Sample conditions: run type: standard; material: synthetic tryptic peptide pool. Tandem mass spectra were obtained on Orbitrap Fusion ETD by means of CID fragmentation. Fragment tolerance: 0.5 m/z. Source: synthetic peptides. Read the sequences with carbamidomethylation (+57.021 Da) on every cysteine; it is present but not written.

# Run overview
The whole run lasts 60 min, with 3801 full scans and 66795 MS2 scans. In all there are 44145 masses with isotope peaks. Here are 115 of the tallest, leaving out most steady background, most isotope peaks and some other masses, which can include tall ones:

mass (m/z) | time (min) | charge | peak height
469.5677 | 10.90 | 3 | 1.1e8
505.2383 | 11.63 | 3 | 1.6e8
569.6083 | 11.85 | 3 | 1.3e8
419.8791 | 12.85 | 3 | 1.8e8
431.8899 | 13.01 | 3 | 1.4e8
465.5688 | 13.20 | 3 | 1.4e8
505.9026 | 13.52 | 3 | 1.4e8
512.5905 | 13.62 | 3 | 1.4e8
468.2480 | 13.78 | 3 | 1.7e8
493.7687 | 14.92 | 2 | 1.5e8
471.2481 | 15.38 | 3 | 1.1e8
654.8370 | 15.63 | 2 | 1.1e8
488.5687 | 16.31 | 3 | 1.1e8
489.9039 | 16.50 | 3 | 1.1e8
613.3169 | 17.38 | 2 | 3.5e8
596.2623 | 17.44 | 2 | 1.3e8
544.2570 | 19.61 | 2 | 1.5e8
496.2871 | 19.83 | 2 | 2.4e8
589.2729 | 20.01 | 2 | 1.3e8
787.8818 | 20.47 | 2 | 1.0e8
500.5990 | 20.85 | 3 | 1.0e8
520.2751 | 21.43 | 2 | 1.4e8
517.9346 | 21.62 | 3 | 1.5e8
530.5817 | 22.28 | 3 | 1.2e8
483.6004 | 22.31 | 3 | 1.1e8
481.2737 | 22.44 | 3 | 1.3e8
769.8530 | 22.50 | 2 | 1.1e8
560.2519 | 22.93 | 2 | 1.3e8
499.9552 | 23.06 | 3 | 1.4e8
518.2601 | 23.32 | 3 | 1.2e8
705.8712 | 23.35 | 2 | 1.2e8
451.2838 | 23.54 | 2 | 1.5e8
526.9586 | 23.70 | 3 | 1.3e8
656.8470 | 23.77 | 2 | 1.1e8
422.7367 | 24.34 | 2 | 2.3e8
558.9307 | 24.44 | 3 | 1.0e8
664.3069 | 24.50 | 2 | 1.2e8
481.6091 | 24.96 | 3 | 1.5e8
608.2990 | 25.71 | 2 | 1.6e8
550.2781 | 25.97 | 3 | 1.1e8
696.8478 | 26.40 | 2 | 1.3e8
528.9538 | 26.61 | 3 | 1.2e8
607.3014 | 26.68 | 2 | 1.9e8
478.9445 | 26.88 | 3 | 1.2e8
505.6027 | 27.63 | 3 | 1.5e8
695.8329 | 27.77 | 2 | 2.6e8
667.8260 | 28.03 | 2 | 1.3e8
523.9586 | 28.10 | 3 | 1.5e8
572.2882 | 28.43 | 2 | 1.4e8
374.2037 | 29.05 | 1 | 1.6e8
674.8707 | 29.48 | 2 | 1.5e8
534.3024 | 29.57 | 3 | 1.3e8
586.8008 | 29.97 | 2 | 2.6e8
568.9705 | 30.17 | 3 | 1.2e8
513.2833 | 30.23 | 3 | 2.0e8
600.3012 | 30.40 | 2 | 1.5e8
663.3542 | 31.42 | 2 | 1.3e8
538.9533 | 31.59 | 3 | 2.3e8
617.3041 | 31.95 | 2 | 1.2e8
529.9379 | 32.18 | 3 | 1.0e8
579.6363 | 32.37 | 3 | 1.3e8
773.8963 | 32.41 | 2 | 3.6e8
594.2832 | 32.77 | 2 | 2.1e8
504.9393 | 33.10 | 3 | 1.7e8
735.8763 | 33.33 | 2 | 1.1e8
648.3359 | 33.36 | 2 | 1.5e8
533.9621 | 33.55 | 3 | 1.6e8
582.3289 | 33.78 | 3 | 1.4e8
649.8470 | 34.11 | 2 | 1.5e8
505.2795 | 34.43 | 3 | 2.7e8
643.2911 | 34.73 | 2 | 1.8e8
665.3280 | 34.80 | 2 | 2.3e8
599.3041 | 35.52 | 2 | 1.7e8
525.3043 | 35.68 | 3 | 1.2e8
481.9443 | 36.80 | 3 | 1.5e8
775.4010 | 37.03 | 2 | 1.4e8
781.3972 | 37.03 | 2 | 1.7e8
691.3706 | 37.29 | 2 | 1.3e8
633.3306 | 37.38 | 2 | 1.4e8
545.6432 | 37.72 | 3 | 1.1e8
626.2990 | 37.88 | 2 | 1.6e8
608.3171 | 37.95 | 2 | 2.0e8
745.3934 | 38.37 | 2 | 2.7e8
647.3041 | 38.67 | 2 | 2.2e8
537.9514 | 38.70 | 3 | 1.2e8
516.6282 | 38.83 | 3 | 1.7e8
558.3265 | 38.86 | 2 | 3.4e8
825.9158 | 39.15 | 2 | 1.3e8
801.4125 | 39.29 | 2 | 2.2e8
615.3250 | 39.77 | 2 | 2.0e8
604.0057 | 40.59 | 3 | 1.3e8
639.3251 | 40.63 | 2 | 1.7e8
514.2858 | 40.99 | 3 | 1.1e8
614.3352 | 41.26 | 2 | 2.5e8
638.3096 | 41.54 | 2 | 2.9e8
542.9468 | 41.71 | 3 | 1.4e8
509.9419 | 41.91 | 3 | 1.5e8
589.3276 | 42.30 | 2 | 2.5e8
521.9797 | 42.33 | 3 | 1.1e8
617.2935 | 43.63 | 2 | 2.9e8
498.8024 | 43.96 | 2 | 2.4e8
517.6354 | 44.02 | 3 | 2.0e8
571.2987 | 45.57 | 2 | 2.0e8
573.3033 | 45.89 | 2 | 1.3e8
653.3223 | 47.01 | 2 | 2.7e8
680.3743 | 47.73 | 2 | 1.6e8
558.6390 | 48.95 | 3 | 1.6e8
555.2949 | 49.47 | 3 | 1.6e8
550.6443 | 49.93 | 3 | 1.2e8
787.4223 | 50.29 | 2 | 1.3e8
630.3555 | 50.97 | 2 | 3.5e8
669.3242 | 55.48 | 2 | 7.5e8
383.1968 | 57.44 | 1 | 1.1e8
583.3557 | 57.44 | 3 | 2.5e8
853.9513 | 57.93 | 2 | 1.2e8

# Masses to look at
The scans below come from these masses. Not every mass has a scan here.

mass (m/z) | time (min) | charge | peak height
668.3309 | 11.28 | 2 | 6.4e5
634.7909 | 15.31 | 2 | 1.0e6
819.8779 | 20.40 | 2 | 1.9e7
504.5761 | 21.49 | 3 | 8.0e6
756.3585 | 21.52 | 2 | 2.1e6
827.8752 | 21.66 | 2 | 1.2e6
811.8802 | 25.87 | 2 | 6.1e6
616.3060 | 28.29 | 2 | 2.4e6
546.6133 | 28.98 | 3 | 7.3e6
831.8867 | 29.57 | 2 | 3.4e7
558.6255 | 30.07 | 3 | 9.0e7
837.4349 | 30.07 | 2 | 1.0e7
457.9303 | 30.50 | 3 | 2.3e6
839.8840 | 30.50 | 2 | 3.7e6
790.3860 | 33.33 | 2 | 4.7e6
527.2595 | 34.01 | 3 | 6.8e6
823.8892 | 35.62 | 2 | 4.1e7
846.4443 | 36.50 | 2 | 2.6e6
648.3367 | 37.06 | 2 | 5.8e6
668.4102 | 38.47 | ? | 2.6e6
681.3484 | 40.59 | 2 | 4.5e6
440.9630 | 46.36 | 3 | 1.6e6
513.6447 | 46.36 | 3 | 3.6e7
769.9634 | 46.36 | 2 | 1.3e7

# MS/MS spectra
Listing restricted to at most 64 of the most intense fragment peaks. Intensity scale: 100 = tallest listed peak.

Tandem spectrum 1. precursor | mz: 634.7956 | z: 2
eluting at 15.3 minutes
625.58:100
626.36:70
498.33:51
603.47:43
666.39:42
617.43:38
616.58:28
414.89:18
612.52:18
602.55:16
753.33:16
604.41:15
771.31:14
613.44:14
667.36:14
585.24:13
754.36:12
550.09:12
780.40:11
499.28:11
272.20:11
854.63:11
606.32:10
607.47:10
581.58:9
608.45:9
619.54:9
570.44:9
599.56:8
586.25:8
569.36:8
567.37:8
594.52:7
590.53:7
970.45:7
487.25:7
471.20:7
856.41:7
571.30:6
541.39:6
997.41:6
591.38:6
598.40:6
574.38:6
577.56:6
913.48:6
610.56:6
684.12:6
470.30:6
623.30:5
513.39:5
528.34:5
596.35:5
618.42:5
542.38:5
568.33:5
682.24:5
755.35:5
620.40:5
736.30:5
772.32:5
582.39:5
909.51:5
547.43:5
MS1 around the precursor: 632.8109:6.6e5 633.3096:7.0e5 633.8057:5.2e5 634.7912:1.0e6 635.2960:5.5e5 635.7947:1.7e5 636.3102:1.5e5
Annotated peaks: y2 (272.20); b4-18 (471.20); y4 (498.33); y4 iso1 (499.28); y5 (569.36); y10^2+ (570.44); b5-18 (585.24); precursor-18^2+ (625.58); y6 (666.39); y6 iso1 (667.36); b6-18 (682.24); b7-18 (753.33); b7 (771.31); b7 iso1 (772.32); y7 (780.40); y8 (909.51); b9 (997.41)
Peptide call: ETEENPAPEPR (confidence 90%)

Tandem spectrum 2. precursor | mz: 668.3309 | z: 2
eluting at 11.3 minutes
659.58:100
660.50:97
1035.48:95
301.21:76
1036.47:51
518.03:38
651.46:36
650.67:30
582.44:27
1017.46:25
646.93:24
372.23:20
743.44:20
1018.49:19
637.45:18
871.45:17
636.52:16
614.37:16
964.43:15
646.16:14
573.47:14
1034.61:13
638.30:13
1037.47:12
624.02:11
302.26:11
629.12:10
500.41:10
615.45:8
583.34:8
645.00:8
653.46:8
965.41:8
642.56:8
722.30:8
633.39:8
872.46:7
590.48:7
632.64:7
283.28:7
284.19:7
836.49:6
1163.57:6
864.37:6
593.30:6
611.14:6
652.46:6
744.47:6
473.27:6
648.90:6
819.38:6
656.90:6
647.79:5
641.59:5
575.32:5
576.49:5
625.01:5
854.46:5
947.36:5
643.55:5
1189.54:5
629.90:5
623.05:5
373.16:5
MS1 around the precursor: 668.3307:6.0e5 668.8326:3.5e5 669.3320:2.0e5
Annotated peaks: y3-18 (283.28); y3 (301.21); y4 (372.23); y4 iso1 (373.16); y5 (500.41); y9^2+ (518.03); y10-18^2+ (573.47); b5-18 (575.32); y10^2+ (582.44); b5 (593.30); y6 (614.37); y6 iso1 (615.45); y11-18^2+ (624.02); precursor-18^2+ (659.58); b6 (722.30); y7 (743.44); y7 iso1 (744.47); b7-17 (819.38); b7 (836.49); y8-17 (854.46); y8 (871.45); y8 iso1 (872.46); b8-17 (947.36); b8 (964.43); b8 iso1 (965.41); b9-18 or y9-17 (1017.46); y9 (1034.61); b9 (1035.48); b9 iso1 (1036.47); y10 (1163.57); b11 (1189.54)
Peptide call: ATEYQENKAPGK (confidence 99%)

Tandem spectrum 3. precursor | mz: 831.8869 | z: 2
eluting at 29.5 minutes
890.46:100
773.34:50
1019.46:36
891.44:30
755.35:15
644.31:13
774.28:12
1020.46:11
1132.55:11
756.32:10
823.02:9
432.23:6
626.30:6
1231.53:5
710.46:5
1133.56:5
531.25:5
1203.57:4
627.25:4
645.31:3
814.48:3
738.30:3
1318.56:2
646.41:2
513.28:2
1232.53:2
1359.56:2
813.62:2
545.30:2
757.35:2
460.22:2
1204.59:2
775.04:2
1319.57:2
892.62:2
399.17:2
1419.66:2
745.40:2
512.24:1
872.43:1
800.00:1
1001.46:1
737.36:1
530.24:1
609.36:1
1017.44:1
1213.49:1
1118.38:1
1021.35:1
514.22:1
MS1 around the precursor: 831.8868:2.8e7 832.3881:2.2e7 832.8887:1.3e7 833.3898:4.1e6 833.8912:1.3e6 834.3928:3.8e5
Annotated peaks: y3 (432.23); b5-18 (513.28); b5 (531.25); y4 (545.30); b6-18 (626.30); b6 (644.31); b6 iso1 (645.31); y12^2+ (710.46); b7-18 (755.35); b7 (773.34); b7 iso1 (774.28); precursor-18^2+ (823.02); y7 (890.46); y7 iso1 (891.44); b9 (1017.44); y8 (1019.46); y8 iso1 (1020.46); y9 (1132.55); y9 iso1 (1133.56); b11 (1231.53); b11 iso1 (1232.53); y11 (1318.56); y11 iso1 (1319.57); b12 (1359.56)
Peptide call: DQTDALEPM(ox)TLQER (confidence 99%)

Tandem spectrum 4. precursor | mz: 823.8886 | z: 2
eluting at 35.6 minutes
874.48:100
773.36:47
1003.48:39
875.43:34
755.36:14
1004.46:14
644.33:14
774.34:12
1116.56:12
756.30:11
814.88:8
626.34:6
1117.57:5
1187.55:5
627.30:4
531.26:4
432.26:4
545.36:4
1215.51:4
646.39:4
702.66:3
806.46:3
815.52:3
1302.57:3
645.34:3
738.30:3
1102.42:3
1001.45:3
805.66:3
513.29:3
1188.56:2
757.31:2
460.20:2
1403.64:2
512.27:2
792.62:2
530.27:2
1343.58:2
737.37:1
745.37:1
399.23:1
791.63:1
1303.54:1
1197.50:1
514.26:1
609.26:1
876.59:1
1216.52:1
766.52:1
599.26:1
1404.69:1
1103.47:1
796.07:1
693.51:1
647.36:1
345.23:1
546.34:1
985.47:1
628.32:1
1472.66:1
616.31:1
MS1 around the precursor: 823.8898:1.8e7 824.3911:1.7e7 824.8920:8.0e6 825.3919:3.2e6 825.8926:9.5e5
Against scan 3, the neutral mass is about 16.00 Da lighter. Recurring here: that scan's b5, b6, b7, y3 and y4. Moved by the same mass: scan 3's b9 to 1001.45, b11 to 1215.51, y7 to 874.48, y8 to 1003.48, y9 to 1116.56.
Annotated peaks: y3 (432.26); b4 (460.20); b5-18 (513.29); b5 (531.26); y4 (545.36); y4 iso1 (546.34); b6-18 (626.34); b6 (644.33); b6 iso1 (645.34); y5 (646.39); y5 iso1 (647.36); y12^2+ (702.66); b7-18 (755.36); b7 (773.36); b7 iso1 (774.34); precursor-18^2+ (814.88); y7 (874.48); y7 iso1 (875.43); b9 (1001.45); y8 (1003.48); y8 iso1 (1004.46); b10 (1102.42); b10 iso1 (1103.47); y9 (1116.56); y9 iso1 (1117.57); b11 (1215.51); b11 iso1 (1216.52); y11 (1302.57); y11 iso1 (1303.54); b13 (1472.66)
Peptide call: DQTDALEPMTLQER (confidence 99%)

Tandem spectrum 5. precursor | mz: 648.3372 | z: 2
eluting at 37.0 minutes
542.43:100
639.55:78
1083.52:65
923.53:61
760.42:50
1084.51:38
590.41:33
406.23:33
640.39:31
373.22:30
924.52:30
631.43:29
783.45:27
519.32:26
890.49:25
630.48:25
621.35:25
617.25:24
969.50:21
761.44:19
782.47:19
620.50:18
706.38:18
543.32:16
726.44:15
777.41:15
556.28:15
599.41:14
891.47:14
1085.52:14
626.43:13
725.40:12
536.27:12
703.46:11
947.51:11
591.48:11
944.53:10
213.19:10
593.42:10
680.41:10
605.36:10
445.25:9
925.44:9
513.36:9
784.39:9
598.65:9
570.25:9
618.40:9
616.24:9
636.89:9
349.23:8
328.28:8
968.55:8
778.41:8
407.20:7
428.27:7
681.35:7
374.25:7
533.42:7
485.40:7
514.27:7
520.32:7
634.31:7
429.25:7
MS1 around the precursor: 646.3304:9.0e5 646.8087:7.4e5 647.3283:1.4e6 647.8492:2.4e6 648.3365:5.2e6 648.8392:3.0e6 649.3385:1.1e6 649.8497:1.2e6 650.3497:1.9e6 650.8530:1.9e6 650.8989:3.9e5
Annotated peaks: b2 (213.19); y3 (349.23); b3 (373.22); b3 iso1 (374.25); y4 (406.23); y4 iso1 (407.20); y5 (519.32); y5 iso1 (520.32); y10-18^2+ (533.42); b4 (536.27); y10^2+ (542.43); y6 (590.41); y6 iso1 (591.48); b5 (593.42); precursor-18^2+ (639.55); y7 (703.46); b6 (706.38); y8 (760.42); y8 iso1 (761.44); b7 (777.41); b7 iso1 (778.41); b8 (890.49); b8 iso1 (891.47); y9 (923.53); y9 iso1 (924.52); b9 (947.51); y10 (1083.52); y10 iso1 (1084.51)
Peptide call: VLCYGIALGSDK (confidence 99%)

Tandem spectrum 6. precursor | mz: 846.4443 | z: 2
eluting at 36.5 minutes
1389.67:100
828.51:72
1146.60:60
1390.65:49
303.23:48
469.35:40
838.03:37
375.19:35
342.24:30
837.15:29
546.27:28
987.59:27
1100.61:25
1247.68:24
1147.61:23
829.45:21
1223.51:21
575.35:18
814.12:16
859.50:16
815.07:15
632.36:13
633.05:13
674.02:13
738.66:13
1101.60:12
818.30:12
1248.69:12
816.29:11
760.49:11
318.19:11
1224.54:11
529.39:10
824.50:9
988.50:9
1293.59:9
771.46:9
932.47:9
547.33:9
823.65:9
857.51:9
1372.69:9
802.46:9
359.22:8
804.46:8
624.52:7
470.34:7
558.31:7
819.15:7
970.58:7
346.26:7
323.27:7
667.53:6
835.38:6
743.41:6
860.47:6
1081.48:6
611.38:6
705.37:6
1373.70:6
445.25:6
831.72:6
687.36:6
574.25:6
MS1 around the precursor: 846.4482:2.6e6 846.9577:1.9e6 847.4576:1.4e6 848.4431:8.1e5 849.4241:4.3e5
Annotated peaks: y2 (303.23); y4 (546.27); y4 iso1 (547.33); b5 (611.38); y7-17 (818.30); y7-17 iso1 (819.15); y7 (835.38); b7 (857.51); y9 (1081.48); b10 (1146.60); b10 iso1 (1147.61); y11 (1293.59); b12-17 (1372.69); b12-17 iso1 (1373.70); b12 (1389.67); b12 iso1 (1390.65)
Peptide call: RLEIVFVSSDQDQR (confidence 90%)

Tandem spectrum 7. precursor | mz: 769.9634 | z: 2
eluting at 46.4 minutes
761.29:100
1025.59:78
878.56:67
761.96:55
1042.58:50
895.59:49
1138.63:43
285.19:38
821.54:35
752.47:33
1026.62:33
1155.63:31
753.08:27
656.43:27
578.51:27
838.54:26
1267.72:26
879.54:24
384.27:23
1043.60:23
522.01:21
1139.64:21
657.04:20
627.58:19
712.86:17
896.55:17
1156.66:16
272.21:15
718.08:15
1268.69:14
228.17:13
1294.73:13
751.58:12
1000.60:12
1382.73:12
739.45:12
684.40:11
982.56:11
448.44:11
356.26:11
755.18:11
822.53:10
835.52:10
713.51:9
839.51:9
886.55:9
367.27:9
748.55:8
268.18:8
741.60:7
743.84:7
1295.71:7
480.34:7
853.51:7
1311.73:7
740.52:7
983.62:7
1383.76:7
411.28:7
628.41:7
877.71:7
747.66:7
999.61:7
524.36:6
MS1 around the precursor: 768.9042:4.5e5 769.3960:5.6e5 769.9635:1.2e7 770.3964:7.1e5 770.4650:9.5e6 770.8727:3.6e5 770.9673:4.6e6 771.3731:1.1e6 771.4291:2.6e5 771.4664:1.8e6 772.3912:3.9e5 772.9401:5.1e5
Annotated peaks: b2 (228.17); b3-17 (268.18); y2 (272.21); b3 (285.19); a4 (356.26); b4-17 (367.27); b4 (384.27); y3-17 (411.28); y8^2+ (448.44); b5-17 (480.34); y9^2+ (522.01); y4-17 (524.36); y10^2+ (578.51); y12^2+ (656.43); b7-17 (684.40); y13^2+ (712.86); y6 (741.60); precursor-18^2+ (761.29); y7-17 (821.54); y7-17 iso1 (822.53); y7 (838.54); y7 iso1 (839.51); y8-17 (878.56); y8-17 iso1 (879.54); y8 (895.59); y8 iso1 (896.55); y9-17 (1025.59); y9-17 iso1 (1026.62); y9 (1042.58); y9 iso1 (1043.60); y10 (1155.63); y10 iso1 (1156.66); b12 (1267.72); b12 iso1 (1268.69); y12-17 (1294.73); y12-17 iso1 (1295.71); y12 (1311.73)
Peptide call: NLGVIFGPSLIRPR (confidence 99%)

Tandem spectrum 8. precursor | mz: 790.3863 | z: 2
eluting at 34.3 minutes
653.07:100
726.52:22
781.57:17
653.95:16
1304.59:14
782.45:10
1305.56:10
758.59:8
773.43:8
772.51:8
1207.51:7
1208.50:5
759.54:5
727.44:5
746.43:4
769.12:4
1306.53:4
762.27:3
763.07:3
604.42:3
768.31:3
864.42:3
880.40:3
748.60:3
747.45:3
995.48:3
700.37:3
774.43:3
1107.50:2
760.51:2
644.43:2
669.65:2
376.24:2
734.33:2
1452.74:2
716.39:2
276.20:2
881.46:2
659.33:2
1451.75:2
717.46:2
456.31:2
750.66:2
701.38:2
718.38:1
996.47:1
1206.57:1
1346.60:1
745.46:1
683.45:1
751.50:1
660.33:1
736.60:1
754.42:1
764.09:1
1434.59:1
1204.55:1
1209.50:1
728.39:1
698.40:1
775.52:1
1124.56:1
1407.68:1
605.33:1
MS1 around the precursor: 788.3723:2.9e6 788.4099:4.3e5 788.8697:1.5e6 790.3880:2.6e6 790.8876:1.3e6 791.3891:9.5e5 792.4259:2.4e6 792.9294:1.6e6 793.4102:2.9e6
Annotated peaks: y4 (376.24); y12^2+ (653.07); b6 (700.37); b6 iso1 (701.38); y13^2+ (726.52); y7-17 (734.33); precursor-18^2+ (781.57); y8 (880.40); y8 iso1 (881.46); y9 (995.48); y9 iso1 (996.47); y11 (1207.51); y11 iso1 (1208.50); y12 (1304.59); y12 iso1 (1305.56)
Peptide call: KFPPDDEFVEAASK (confidence 99%)

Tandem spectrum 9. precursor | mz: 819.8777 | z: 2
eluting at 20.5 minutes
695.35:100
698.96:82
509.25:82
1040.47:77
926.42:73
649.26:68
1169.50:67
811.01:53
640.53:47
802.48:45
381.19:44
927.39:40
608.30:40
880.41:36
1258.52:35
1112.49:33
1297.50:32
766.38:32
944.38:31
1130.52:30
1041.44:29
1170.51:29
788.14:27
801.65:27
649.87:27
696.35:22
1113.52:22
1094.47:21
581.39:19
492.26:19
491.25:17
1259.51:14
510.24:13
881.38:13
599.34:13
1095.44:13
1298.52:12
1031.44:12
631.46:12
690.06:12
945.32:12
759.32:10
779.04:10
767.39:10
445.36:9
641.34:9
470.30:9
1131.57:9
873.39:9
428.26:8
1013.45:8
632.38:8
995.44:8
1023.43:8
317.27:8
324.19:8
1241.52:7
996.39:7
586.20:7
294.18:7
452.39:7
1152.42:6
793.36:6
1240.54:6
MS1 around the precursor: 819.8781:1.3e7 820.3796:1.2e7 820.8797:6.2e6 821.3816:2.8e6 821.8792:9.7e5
Annotated peaks: y2 (294.18); b3-18 (324.19); y3 (381.19); b4-18 (452.39); b4 (470.30); y4-18 (491.25); y4-17 (492.26); y4 (509.25); y4 iso1 (510.24); b5-18 (581.39); b5 (599.34); y5 (608.30); y11^2+ (649.26); y6 (695.35); y6 iso1 (696.35); y12^2+ (698.96); b6 (759.32); y7 (766.38); y7 iso1 (767.39); precursor-18^2+ (811.01); b7 (873.39); y8 (880.41); y8 iso1 (881.38); b8-18 (926.42); b8-18 iso1 (927.39); b8 (944.38); b8 iso1 (945.32); b9-18 (1013.45); y9-17 (1023.43); b9 (1031.44); y9 (1040.47); y9 iso1 (1041.44); b10-18 (1112.49); b10 (1130.52); b10 iso1 (1131.57); y10-17 (1152.42); y10 (1169.50); y10 iso1 (1170.51); b11-18 (1240.54); b11-17 (1241.52); b11 (1258.52); b11 iso1 (1259.51); y11 (1297.50); y11 iso1 (1298.52)
Peptide call: ELVQECNASVQSM(ox)K (confidence 99%)

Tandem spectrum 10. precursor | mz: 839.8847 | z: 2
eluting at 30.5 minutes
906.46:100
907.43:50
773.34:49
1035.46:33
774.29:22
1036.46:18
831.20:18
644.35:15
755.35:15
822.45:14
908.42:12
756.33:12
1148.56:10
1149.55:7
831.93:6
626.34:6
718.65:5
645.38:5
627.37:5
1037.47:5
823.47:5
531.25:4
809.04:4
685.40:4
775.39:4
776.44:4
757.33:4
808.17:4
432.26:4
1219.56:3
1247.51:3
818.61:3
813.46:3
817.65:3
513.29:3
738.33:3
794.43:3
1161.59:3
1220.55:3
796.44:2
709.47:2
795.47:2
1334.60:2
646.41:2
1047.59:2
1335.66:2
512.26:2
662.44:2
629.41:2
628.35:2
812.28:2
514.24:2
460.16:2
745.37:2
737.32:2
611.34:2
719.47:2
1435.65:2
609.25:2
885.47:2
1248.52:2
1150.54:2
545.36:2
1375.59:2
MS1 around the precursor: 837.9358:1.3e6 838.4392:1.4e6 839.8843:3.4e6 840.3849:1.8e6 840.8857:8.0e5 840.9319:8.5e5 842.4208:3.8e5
Compared with scan 4, this peptide measures about 31.99 Da heavier. Shared peaks include scan 4's b4, b5, b6, b7 and y4. Moved by the same mass: that scan's b11 to 1247.51, y7 to 906.46, y8 to 1035.46, y9 to 1148.56, y11 to 1334.60.
Annotated peaks: b4 (460.16); b5-18 (513.29); b5 (531.25); y4 (545.36); b6-18 (626.34); b6 (644.35); b6 iso1 (645.38); b7-18 (755.35); b7 (773.34); b7 iso1 (774.29); precursor-18^2+ (831.20); y7 (906.46); y7 iso1 (907.43); y8 (1035.46); y8 iso1 (1036.46); y9 (1148.56); y9 iso1 (1149.55); b11 (1247.51); b11 iso1 (1248.52); y11 (1334.60); y11 iso1 (1335.66); b12 (1375.59)
Peptide call: DQTDALEPM(diox)TLQER (confidence 90%)

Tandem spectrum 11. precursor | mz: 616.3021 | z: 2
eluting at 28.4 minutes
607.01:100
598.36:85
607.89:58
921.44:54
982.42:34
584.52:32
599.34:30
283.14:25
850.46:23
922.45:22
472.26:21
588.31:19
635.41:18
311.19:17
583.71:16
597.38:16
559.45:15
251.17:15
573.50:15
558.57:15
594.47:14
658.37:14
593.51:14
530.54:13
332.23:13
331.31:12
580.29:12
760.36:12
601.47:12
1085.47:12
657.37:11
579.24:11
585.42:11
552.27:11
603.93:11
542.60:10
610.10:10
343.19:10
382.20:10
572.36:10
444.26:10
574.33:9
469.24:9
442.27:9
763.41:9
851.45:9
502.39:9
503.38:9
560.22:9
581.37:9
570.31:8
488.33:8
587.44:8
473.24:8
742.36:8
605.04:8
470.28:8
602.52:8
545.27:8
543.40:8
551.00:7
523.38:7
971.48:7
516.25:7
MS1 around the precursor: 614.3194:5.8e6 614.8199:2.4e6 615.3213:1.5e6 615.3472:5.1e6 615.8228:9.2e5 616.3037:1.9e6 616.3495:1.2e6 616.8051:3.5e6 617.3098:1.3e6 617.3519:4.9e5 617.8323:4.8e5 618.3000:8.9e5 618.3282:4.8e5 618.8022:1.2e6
Annotated peaks: a2 (283.14); b2 (311.19); b3 (382.20); b4 (469.24); y4 (472.26); y4 iso1 (473.24); b5-18 (579.24); b5-17 (580.29); b5 (597.38); precursor-18^2+ (607.01); y5 (635.41); b6-18 (742.36); b6 (760.36); y6 (763.41); y7 (850.46); y7 iso1 (851.45); y8 (921.44); y8 iso1 (922.45); b9 (1085.47)
Peptide call: FYASQYPEVK (confidence 99%)

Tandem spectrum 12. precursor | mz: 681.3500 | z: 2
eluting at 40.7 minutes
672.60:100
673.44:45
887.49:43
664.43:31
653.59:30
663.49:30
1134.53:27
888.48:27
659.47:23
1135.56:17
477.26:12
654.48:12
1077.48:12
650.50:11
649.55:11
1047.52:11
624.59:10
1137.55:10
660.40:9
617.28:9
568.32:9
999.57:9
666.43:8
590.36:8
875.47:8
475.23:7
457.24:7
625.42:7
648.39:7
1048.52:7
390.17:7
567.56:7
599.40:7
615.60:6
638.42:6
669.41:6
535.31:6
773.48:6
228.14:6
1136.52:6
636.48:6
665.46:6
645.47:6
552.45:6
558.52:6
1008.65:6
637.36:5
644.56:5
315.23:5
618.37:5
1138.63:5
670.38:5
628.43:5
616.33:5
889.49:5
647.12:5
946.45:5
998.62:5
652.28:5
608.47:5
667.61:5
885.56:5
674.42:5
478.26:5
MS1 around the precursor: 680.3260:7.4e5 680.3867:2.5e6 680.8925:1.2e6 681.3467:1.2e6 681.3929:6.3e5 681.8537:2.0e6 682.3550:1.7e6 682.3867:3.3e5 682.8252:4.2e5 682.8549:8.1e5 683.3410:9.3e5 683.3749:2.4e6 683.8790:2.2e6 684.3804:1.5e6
Annotated peaks: b2 (228.14); b3 (315.23); y3 (390.17); b4-18 (457.24); b4 (475.23); y4 (477.26); y4 iso1 (478.26); y5 (590.36); precursor-18^2+ (672.60); y7-17 (773.48); b8 (885.56); y8 (887.49); y8 iso1 (888.48); y9 (1047.52); y9 iso1 (1048.52); y10 (1134.53); y10 iso1 (1135.56)
Peptide call: INSCPLSLSWGK (confidence 99%)

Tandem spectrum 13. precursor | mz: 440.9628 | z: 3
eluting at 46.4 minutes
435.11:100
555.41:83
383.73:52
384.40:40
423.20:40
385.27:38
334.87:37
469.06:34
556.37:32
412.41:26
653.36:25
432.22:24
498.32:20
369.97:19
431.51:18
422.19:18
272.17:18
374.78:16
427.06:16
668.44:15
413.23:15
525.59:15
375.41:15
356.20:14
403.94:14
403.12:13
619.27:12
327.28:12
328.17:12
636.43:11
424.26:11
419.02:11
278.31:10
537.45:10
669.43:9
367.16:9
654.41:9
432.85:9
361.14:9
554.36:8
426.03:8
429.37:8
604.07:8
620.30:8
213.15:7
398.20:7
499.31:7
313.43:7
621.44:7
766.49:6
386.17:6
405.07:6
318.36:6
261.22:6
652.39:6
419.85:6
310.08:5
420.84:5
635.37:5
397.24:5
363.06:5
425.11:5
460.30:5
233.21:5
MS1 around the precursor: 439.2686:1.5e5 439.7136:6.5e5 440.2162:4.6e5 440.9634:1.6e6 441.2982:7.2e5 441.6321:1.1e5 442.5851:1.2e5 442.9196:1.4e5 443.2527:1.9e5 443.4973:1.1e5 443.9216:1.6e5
Annotated peaks: y2 (272.17); b3-18 (310.08); b6^2+ (327.28); y6^2+ (334.87); b7-18^2+ or y10^3+ (374.78); b7^2+ (383.73); y7^2+ (384.40); y3 (385.27); y3 iso1 (386.17); b8^2+ (412.41); precursor-18^3+ (435.11); b9^2+ (469.06); y4 (498.32); y4 iso1 (499.31); b10^2+ (525.59); b5 (554.36); y5 (555.41); y5 iso1 (556.37); b6-18 (635.37); b6 (653.36); b6 iso1 (654.41); y6 (668.44); b7 (766.49)
Peptide call: QAKIIVLGLLPR (confidence 99%)

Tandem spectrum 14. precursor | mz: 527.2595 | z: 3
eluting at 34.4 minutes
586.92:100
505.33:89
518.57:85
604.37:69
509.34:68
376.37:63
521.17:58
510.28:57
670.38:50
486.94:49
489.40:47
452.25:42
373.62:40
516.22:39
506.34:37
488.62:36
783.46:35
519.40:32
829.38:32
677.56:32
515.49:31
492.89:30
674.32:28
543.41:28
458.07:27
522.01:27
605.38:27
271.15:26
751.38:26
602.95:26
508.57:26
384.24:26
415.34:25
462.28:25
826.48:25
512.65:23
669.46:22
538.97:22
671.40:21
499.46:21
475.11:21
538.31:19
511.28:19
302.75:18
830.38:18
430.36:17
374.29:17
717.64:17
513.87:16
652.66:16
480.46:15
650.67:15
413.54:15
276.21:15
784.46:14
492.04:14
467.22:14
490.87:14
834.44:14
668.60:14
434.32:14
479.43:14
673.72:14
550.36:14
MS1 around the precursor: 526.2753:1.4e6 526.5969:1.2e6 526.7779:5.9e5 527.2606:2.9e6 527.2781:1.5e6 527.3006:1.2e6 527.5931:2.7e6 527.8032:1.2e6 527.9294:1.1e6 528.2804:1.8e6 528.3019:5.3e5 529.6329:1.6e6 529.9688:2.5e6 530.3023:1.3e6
Annotated peaks: b2 (276.21); y4 or y7^2+ (376.37); b7^2+ (415.34); b8^2+ (488.62); y5 (505.33); y5 iso1 (506.34); b9^2+ (538.31); b10^2+ (602.95); y6 (604.37); y6 iso1 (605.38); b13^2+ or y13-18^2+ (717.64); y7 (751.38); b7 (829.38); b7 iso1 (830.38)
Peptide call: KFPPDDEFVEAASK (confidence 99%)

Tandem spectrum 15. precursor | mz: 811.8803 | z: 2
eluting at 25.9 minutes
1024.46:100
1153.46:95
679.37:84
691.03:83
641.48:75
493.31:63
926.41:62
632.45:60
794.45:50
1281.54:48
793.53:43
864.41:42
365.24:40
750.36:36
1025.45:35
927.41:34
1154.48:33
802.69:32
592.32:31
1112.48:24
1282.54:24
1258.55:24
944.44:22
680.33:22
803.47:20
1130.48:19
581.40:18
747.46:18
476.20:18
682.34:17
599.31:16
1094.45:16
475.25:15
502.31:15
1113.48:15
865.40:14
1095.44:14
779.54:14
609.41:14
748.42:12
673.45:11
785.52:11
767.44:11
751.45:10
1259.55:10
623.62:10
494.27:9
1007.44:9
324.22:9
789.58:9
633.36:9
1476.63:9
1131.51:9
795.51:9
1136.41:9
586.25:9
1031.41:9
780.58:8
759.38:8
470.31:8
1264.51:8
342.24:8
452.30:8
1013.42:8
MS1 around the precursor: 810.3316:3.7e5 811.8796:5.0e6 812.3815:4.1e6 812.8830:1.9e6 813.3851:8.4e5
Against scan 9, this peptide measures about 15.99 Da lighter. The peaks in common include scan 9's b4, b5, b6, b8, b9, b10 and b11. Shifted by that mass: scan 9's y3 to 365.24, y4 to 493.31, y5 to 592.32, y6 to 679.37, y7 to 750.36.
Annotated peaks: b3-18 (324.22); b3 (342.24); y3 (365.24); b4-18 (452.30); b4 (470.31); y4-18 (475.25); y4-17 (476.20); y4 (493.31); y4 iso1 (494.27); b5-18 (581.40); y5 (592.32); b5 (599.31); y11^2+ (641.48); y6 (679.37); y6 iso1 (680.33); y12^2+ (691.03); y13^2+ (747.46); y7 (750.36); y7 iso1 (751.45); b6 (759.38); precursor-18^2+ (802.69); y8 (864.41); y8 iso1 (865.40); b8-18 (926.41); b8-18 iso1 (927.41); b8 (944.44); y9-17 (1007.44); b9-18 (1013.42); y9 (1024.46); y9 iso1 (1025.45); b9 (1031.41); b10-18 (1112.48); b10 (1130.48); b10 iso1 (1131.51); y10 (1153.46); y10 iso1 (1154.48); b11 (1258.55); b11 iso1 (1259.55); y11-17 (1264.51); y11 (1281.54); y11 iso1 (1282.54); b13 (1476.63)
Peptide call: ELVQECNASVQSMK (confidence 99%)

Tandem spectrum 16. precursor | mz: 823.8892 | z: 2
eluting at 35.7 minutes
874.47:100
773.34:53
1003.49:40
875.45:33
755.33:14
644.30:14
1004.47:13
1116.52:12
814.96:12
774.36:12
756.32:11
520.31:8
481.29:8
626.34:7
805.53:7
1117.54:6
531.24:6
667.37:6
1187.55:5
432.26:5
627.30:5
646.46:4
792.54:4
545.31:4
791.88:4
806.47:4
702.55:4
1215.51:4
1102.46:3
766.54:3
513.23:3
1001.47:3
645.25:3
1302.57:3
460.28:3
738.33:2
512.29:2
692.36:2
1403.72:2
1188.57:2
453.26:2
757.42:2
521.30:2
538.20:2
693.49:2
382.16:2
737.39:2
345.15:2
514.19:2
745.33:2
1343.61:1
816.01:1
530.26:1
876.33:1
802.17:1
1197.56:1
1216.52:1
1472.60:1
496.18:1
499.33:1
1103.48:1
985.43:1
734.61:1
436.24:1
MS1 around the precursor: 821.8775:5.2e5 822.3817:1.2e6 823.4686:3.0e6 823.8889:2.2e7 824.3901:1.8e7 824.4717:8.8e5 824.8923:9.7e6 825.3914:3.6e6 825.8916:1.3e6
The same precursor as scan 4 and at about the same time. The peaks in common include that scan's y3, y4, y5, y7, y8, y9, y11 and y12^2+.
Annotated peaks: b3 (345.15); y3 (432.26); b4 (460.28); b5-18 (513.23); b5 (531.24); y4 (545.31); b6-18 (626.34); b6 (644.30); b6 iso1 (645.25); y5 (646.46); y12^2+ (702.55); b7-18 (755.33); y13^2+ (766.54); b7 (773.34); b7 iso1 (774.36); precursor-18^2+ (814.96); y7 (874.47); y7 iso1 (875.45); b9 (1001.47); y8 (1003.49); y8 iso1 (1004.47); b10 (1102.46); b10 iso1 (1103.48); y9 (1116.52); y9 iso1 (1117.54); b11-18 (1197.56); b11 (1215.51); b11 iso1 (1216.52); y11 (1302.57); b12 (1343.61); y12 (1403.72)
Peptide call: DQTDALEPMTLQER (confidence 99%)

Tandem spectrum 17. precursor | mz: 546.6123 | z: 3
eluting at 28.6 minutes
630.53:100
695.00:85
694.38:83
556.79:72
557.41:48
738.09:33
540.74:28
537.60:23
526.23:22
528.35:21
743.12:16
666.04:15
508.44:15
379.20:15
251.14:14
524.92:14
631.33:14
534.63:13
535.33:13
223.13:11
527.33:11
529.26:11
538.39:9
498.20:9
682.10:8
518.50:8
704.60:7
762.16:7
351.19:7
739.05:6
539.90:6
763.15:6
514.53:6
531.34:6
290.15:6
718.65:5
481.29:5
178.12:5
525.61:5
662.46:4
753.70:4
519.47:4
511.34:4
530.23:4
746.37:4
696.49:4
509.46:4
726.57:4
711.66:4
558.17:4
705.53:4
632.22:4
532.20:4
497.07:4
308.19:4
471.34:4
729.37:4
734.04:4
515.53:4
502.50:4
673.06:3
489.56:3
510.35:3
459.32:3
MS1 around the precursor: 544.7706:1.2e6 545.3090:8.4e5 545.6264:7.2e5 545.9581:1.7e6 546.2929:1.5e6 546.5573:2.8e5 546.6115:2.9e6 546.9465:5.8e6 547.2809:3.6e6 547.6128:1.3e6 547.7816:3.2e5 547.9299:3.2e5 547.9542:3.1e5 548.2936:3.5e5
Annotated peaks: a2 (223.13); b2 (251.14); b3-18 (290.15); b3 (308.19); b4 (379.20); a5 (498.20); y8^2+ (508.44); b5 (526.23); precursor-18^3+ (540.74); y9^2+ (556.79); y10^2+ (630.53); y11^2+ (666.04); y12^2+ (694.38); y13^2+ (738.09)
Peptide call: YSGAFPPQLRAQM(ox)R (confidence 99%)

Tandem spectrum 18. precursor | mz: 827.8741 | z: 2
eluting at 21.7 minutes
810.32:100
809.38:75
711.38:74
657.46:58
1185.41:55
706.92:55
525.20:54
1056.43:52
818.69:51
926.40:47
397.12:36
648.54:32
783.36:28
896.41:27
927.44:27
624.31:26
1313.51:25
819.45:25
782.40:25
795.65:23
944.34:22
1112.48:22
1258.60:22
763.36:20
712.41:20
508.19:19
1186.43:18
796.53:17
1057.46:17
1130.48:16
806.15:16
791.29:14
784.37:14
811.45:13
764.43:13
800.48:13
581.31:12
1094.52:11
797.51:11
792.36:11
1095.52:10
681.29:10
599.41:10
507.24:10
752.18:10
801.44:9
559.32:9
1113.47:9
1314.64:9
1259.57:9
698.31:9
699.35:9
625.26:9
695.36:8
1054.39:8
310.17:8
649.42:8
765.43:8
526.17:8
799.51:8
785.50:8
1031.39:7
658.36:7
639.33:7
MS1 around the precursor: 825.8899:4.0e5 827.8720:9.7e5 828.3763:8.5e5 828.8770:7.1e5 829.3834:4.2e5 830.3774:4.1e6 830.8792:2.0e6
Compared with scan 15, this peptide measures about 31.99 Da heavier. Shared peaks include scan 15's b5, b8, b9, b10 and b11. Shifted by that mass: that scan's y3 to 397.12, y4 to 525.20, y5 to 624.31, y6 to 711.38, y7 to 782.40.
Annotated peaks: y2 (310.17); y3 (397.12); y4-18 (507.24); y4-17 (508.19); y4 (525.20); y4 iso1 (526.17); b5-18 (581.31); b5 (599.41); y5 (624.31); y5 iso1 (625.26); y11^2+ (657.46); y12^2+ (706.92); y6 (711.38); y6 iso1 (712.41); y13^2+ (763.36); y7 (782.40); precursor-18^2+ (818.69); y8 (896.41); b8-18 (926.40); b8-18 iso1 (927.44); b8 (944.34); b9 (1031.39); y9 (1056.43); y9 iso1 (1057.46); b10-18 (1112.48); b10 (1130.48); y10 (1185.41); y10 iso1 (1186.43); b11 (1258.60); b11 iso1 (1259.57); y11 (1313.51); y11 iso1 (1314.64)
Peptide call: ELVQECNASVQSM(diox)K (confidence 90%)

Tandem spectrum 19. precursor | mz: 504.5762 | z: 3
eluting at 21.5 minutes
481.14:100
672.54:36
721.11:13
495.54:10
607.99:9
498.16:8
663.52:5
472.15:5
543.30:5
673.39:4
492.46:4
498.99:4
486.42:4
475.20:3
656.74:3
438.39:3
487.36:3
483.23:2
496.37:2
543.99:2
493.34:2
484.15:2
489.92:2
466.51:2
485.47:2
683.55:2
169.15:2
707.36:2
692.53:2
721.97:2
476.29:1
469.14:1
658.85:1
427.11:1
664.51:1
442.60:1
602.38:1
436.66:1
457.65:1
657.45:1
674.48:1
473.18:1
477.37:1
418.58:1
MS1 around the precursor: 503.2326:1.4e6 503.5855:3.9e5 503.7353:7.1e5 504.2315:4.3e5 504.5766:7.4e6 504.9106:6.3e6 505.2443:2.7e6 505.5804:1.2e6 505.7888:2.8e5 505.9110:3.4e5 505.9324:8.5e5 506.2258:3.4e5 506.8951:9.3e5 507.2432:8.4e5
Annotated peaks: y12^3+ (481.14); y9^2+ (543.30); y10^2+ (607.99); y11^2+ (672.54); y12^2+ (721.11)
Peptide call: APEEGNRYDGIYK (confidence 99%)

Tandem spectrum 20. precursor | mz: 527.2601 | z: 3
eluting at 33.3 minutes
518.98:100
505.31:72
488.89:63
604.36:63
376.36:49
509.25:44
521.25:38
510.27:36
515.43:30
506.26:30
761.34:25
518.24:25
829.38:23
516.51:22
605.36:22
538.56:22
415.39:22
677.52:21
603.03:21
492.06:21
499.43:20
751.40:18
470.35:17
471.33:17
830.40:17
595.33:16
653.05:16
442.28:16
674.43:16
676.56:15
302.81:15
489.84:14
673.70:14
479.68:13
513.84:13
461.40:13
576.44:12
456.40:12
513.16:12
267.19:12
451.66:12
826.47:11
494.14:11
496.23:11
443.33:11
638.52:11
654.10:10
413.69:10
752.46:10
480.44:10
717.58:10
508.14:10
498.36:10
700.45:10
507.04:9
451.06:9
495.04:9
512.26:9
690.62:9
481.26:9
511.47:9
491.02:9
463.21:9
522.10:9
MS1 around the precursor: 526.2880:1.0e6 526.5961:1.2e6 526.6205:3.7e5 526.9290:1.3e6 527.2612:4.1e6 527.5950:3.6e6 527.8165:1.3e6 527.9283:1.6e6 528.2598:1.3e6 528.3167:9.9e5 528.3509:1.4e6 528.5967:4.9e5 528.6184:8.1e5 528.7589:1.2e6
Same precursor as scan 14. Recurring here: that scan's b7, b7^2+, b8^2+, b9^2+, b10^2+, y5, y6 and y7.
Annotated peaks: y7^2+ or y4 (376.36); b7^2+ (415.39); b4 (470.35); b8^2+ (488.89); y9^2+ (498.36); y5 (505.31); y5 iso1 (506.26); precursor-18^3+ (521.25); b9^2+ (538.56); b10^2+ (603.03); y6 (604.36); y6 iso1 (605.36); b11^2+ (638.52); y12^2+ (653.05); b6 (700.45); b13^2+ or y13-18^2+ (717.58); y7 (751.40); y7 iso1 (752.46); b7 (829.38)
Peptide call: KFPPDDEFVEAASK (confidence 99%)

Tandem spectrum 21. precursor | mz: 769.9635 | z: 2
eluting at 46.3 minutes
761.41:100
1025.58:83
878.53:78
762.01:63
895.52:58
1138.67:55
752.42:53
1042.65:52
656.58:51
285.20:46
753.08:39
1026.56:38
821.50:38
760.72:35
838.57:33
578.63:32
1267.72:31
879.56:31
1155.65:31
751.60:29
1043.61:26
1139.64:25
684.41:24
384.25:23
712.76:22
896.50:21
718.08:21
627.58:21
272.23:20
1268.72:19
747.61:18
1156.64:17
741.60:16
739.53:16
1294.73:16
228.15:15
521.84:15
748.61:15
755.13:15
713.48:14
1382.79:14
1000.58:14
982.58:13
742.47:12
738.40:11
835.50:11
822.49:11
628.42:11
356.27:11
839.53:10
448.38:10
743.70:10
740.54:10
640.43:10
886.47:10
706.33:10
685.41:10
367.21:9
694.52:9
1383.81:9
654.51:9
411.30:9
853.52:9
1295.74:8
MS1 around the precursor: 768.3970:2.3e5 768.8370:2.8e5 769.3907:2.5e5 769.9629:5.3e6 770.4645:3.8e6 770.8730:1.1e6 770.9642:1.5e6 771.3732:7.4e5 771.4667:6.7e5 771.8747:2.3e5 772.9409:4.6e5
The same precursor as scan 7 and at about the same time. Shared peaks include scan 7's y7, y8, y8^2+, y9, y9^2+, y10, y10^2+ and y12^2+.
Annotated peaks: b2 (228.15); y2 (272.23); b3 (285.20); a4 (356.27); b4-17 (367.21); b4 (384.25); y3-17 (411.30); y8^2+ (448.38); y9^2+ (521.84); y10^2+ (578.63); y5 (654.51); y12^2+ (656.58); b7-17 (684.41); b7-17 iso1 (685.41); y6 (741.60); precursor-18^2+ (761.41); y7-17 (821.50); y7-17 iso1 (822.49); y7 (838.57); y7 iso1 (839.53); y8-17 (878.53); y8-17 iso1 (879.56); y8 (895.52); y8 iso1 (896.50); y9-17 (1025.58); y9-17 iso1 (1026.56); y9 (1042.65); y9 iso1 (1043.61); y10-17 (1138.67); y10-17 iso1 (1139.64); y10 (1155.65); y10 iso1 (1156.64); b12 (1267.72); b12 iso1 (1268.72)
Peptide call: NLGVIFGPSLIRPR (confidence 99%)

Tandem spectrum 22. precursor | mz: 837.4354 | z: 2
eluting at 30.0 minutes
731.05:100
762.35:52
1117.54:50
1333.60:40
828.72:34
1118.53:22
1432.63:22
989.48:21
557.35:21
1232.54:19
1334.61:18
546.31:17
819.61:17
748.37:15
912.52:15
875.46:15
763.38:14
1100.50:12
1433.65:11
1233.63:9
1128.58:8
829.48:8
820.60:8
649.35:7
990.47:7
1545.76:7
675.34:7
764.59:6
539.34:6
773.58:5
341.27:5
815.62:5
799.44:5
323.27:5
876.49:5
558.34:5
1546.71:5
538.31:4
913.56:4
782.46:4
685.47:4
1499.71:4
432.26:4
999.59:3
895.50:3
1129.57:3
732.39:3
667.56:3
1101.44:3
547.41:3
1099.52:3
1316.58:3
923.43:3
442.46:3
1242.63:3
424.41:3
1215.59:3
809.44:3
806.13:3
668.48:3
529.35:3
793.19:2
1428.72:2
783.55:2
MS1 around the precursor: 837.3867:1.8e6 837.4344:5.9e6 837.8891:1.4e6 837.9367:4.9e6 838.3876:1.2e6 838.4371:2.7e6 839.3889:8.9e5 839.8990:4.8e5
Annotated peaks: b3-18 (323.27); b3 (341.27); b4-18 (424.41); y3 (432.26); a5 (529.35); b5-18 (539.34); y4 (546.31); y4 iso1 (547.41); b5 (557.35); b5 iso1 (558.34); y5 (675.34); b6 (685.47); y6 (762.35); y6 iso1 (763.38); y13^2+ (773.58); b7-17 (782.46); b7-17 iso1 (783.55); b7 (799.44); precursor-18^2+ (828.72); y7 (875.46); y7 iso1 (876.49); b8-17 (895.50); b8 (912.52); b8 iso1 (913.56); y8 (989.48); y8 iso1 (990.47); b9 (999.59); y9-18 (1099.52); y9-17 (1100.50); y9-17 iso1 (1101.44); y9 (1117.54); y9 iso1 (1118.53); b10 (1128.58); b10 iso1 (1129.57); y10-17 (1215.59); y10 (1232.54); y10 iso1 (1233.63); b11 (1242.63); y11-17 (1316.58); y11 (1333.60); y11 iso1 (1334.61); b12 (1428.72); y12 (1432.63); y12 iso1 (1433.65); b13 (1499.71); y13 (1545.76); y13 iso1 (1546.71)
Peptide call: KLVTDQNISENWAR (confidence 99%)

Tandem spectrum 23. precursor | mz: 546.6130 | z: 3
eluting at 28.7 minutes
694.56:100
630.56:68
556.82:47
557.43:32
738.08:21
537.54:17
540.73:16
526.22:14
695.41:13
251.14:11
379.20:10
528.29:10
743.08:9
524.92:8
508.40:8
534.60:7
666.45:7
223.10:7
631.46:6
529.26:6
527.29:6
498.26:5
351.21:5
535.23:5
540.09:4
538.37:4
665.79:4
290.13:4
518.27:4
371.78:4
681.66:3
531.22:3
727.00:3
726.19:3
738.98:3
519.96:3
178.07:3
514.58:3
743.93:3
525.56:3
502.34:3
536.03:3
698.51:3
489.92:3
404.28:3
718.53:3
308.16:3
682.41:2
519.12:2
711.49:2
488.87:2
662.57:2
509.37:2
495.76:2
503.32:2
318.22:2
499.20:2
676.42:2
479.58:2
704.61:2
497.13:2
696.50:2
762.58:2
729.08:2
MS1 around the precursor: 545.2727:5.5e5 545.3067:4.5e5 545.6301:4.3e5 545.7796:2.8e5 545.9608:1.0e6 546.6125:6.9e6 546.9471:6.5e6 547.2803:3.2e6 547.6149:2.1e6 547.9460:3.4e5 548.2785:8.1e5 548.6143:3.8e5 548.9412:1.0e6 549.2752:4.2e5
Same precursor as scan 17 and at about the same time. Shared peaks include that scan's b2, b3, b4, b5, y9^2+, y10^2+, y12^2+ and y13^2+.
Annotated peaks: a2 (223.10); b2 (251.14); b3 (308.16); b4 (379.20); b5 (526.22); b5 iso1 (527.29); precursor-18^3+ (540.73); y9^2+ (556.82); y10^2+ (630.56); y12^2+ (694.56); y13^2+ (738.08)
Peptide call: YSGAFPPQLRAQM(ox)R (confidence 90%)

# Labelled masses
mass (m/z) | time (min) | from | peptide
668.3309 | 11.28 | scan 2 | ATEYQENKAPGK
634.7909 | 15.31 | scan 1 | ETEENPAPEPR
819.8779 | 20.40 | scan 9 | ELVQECNASVQSM(ox)K
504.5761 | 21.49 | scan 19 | APEEGNRYDGIYK
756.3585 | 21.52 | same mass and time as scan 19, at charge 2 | APEEGNRYDGIYK
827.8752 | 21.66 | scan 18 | ELVQECNASVQSM(diox)K
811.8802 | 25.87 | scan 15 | ELVQECNASVQSMK
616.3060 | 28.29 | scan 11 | FYASQYPEVK
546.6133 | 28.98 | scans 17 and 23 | YSGAFPPQLRAQM(ox)R
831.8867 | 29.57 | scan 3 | DQTDALEPM(ox)TLQER
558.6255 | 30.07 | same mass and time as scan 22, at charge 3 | KLVTDQNISENWAR
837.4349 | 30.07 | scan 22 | KLVTDQNISENWAR
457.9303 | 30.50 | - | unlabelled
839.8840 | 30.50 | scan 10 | DQTDALEPM(diox)TLQER
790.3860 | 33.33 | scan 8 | KFPPDDEFVEAASK
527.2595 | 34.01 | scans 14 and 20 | KFPPDDEFVEAASK
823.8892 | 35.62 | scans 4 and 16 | DQTDALEPMTLQER
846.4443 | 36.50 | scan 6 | RLEIVFVSSDQDQR
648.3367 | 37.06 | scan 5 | VLCYGIALGSDK
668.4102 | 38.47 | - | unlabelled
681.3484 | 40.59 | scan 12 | INSCPLSLSWGK
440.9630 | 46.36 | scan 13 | QAKIIVLGLLPR
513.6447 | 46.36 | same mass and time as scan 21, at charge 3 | NLGVIFGPSLIRPR
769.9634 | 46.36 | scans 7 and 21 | NLGVIFGPSLIRPR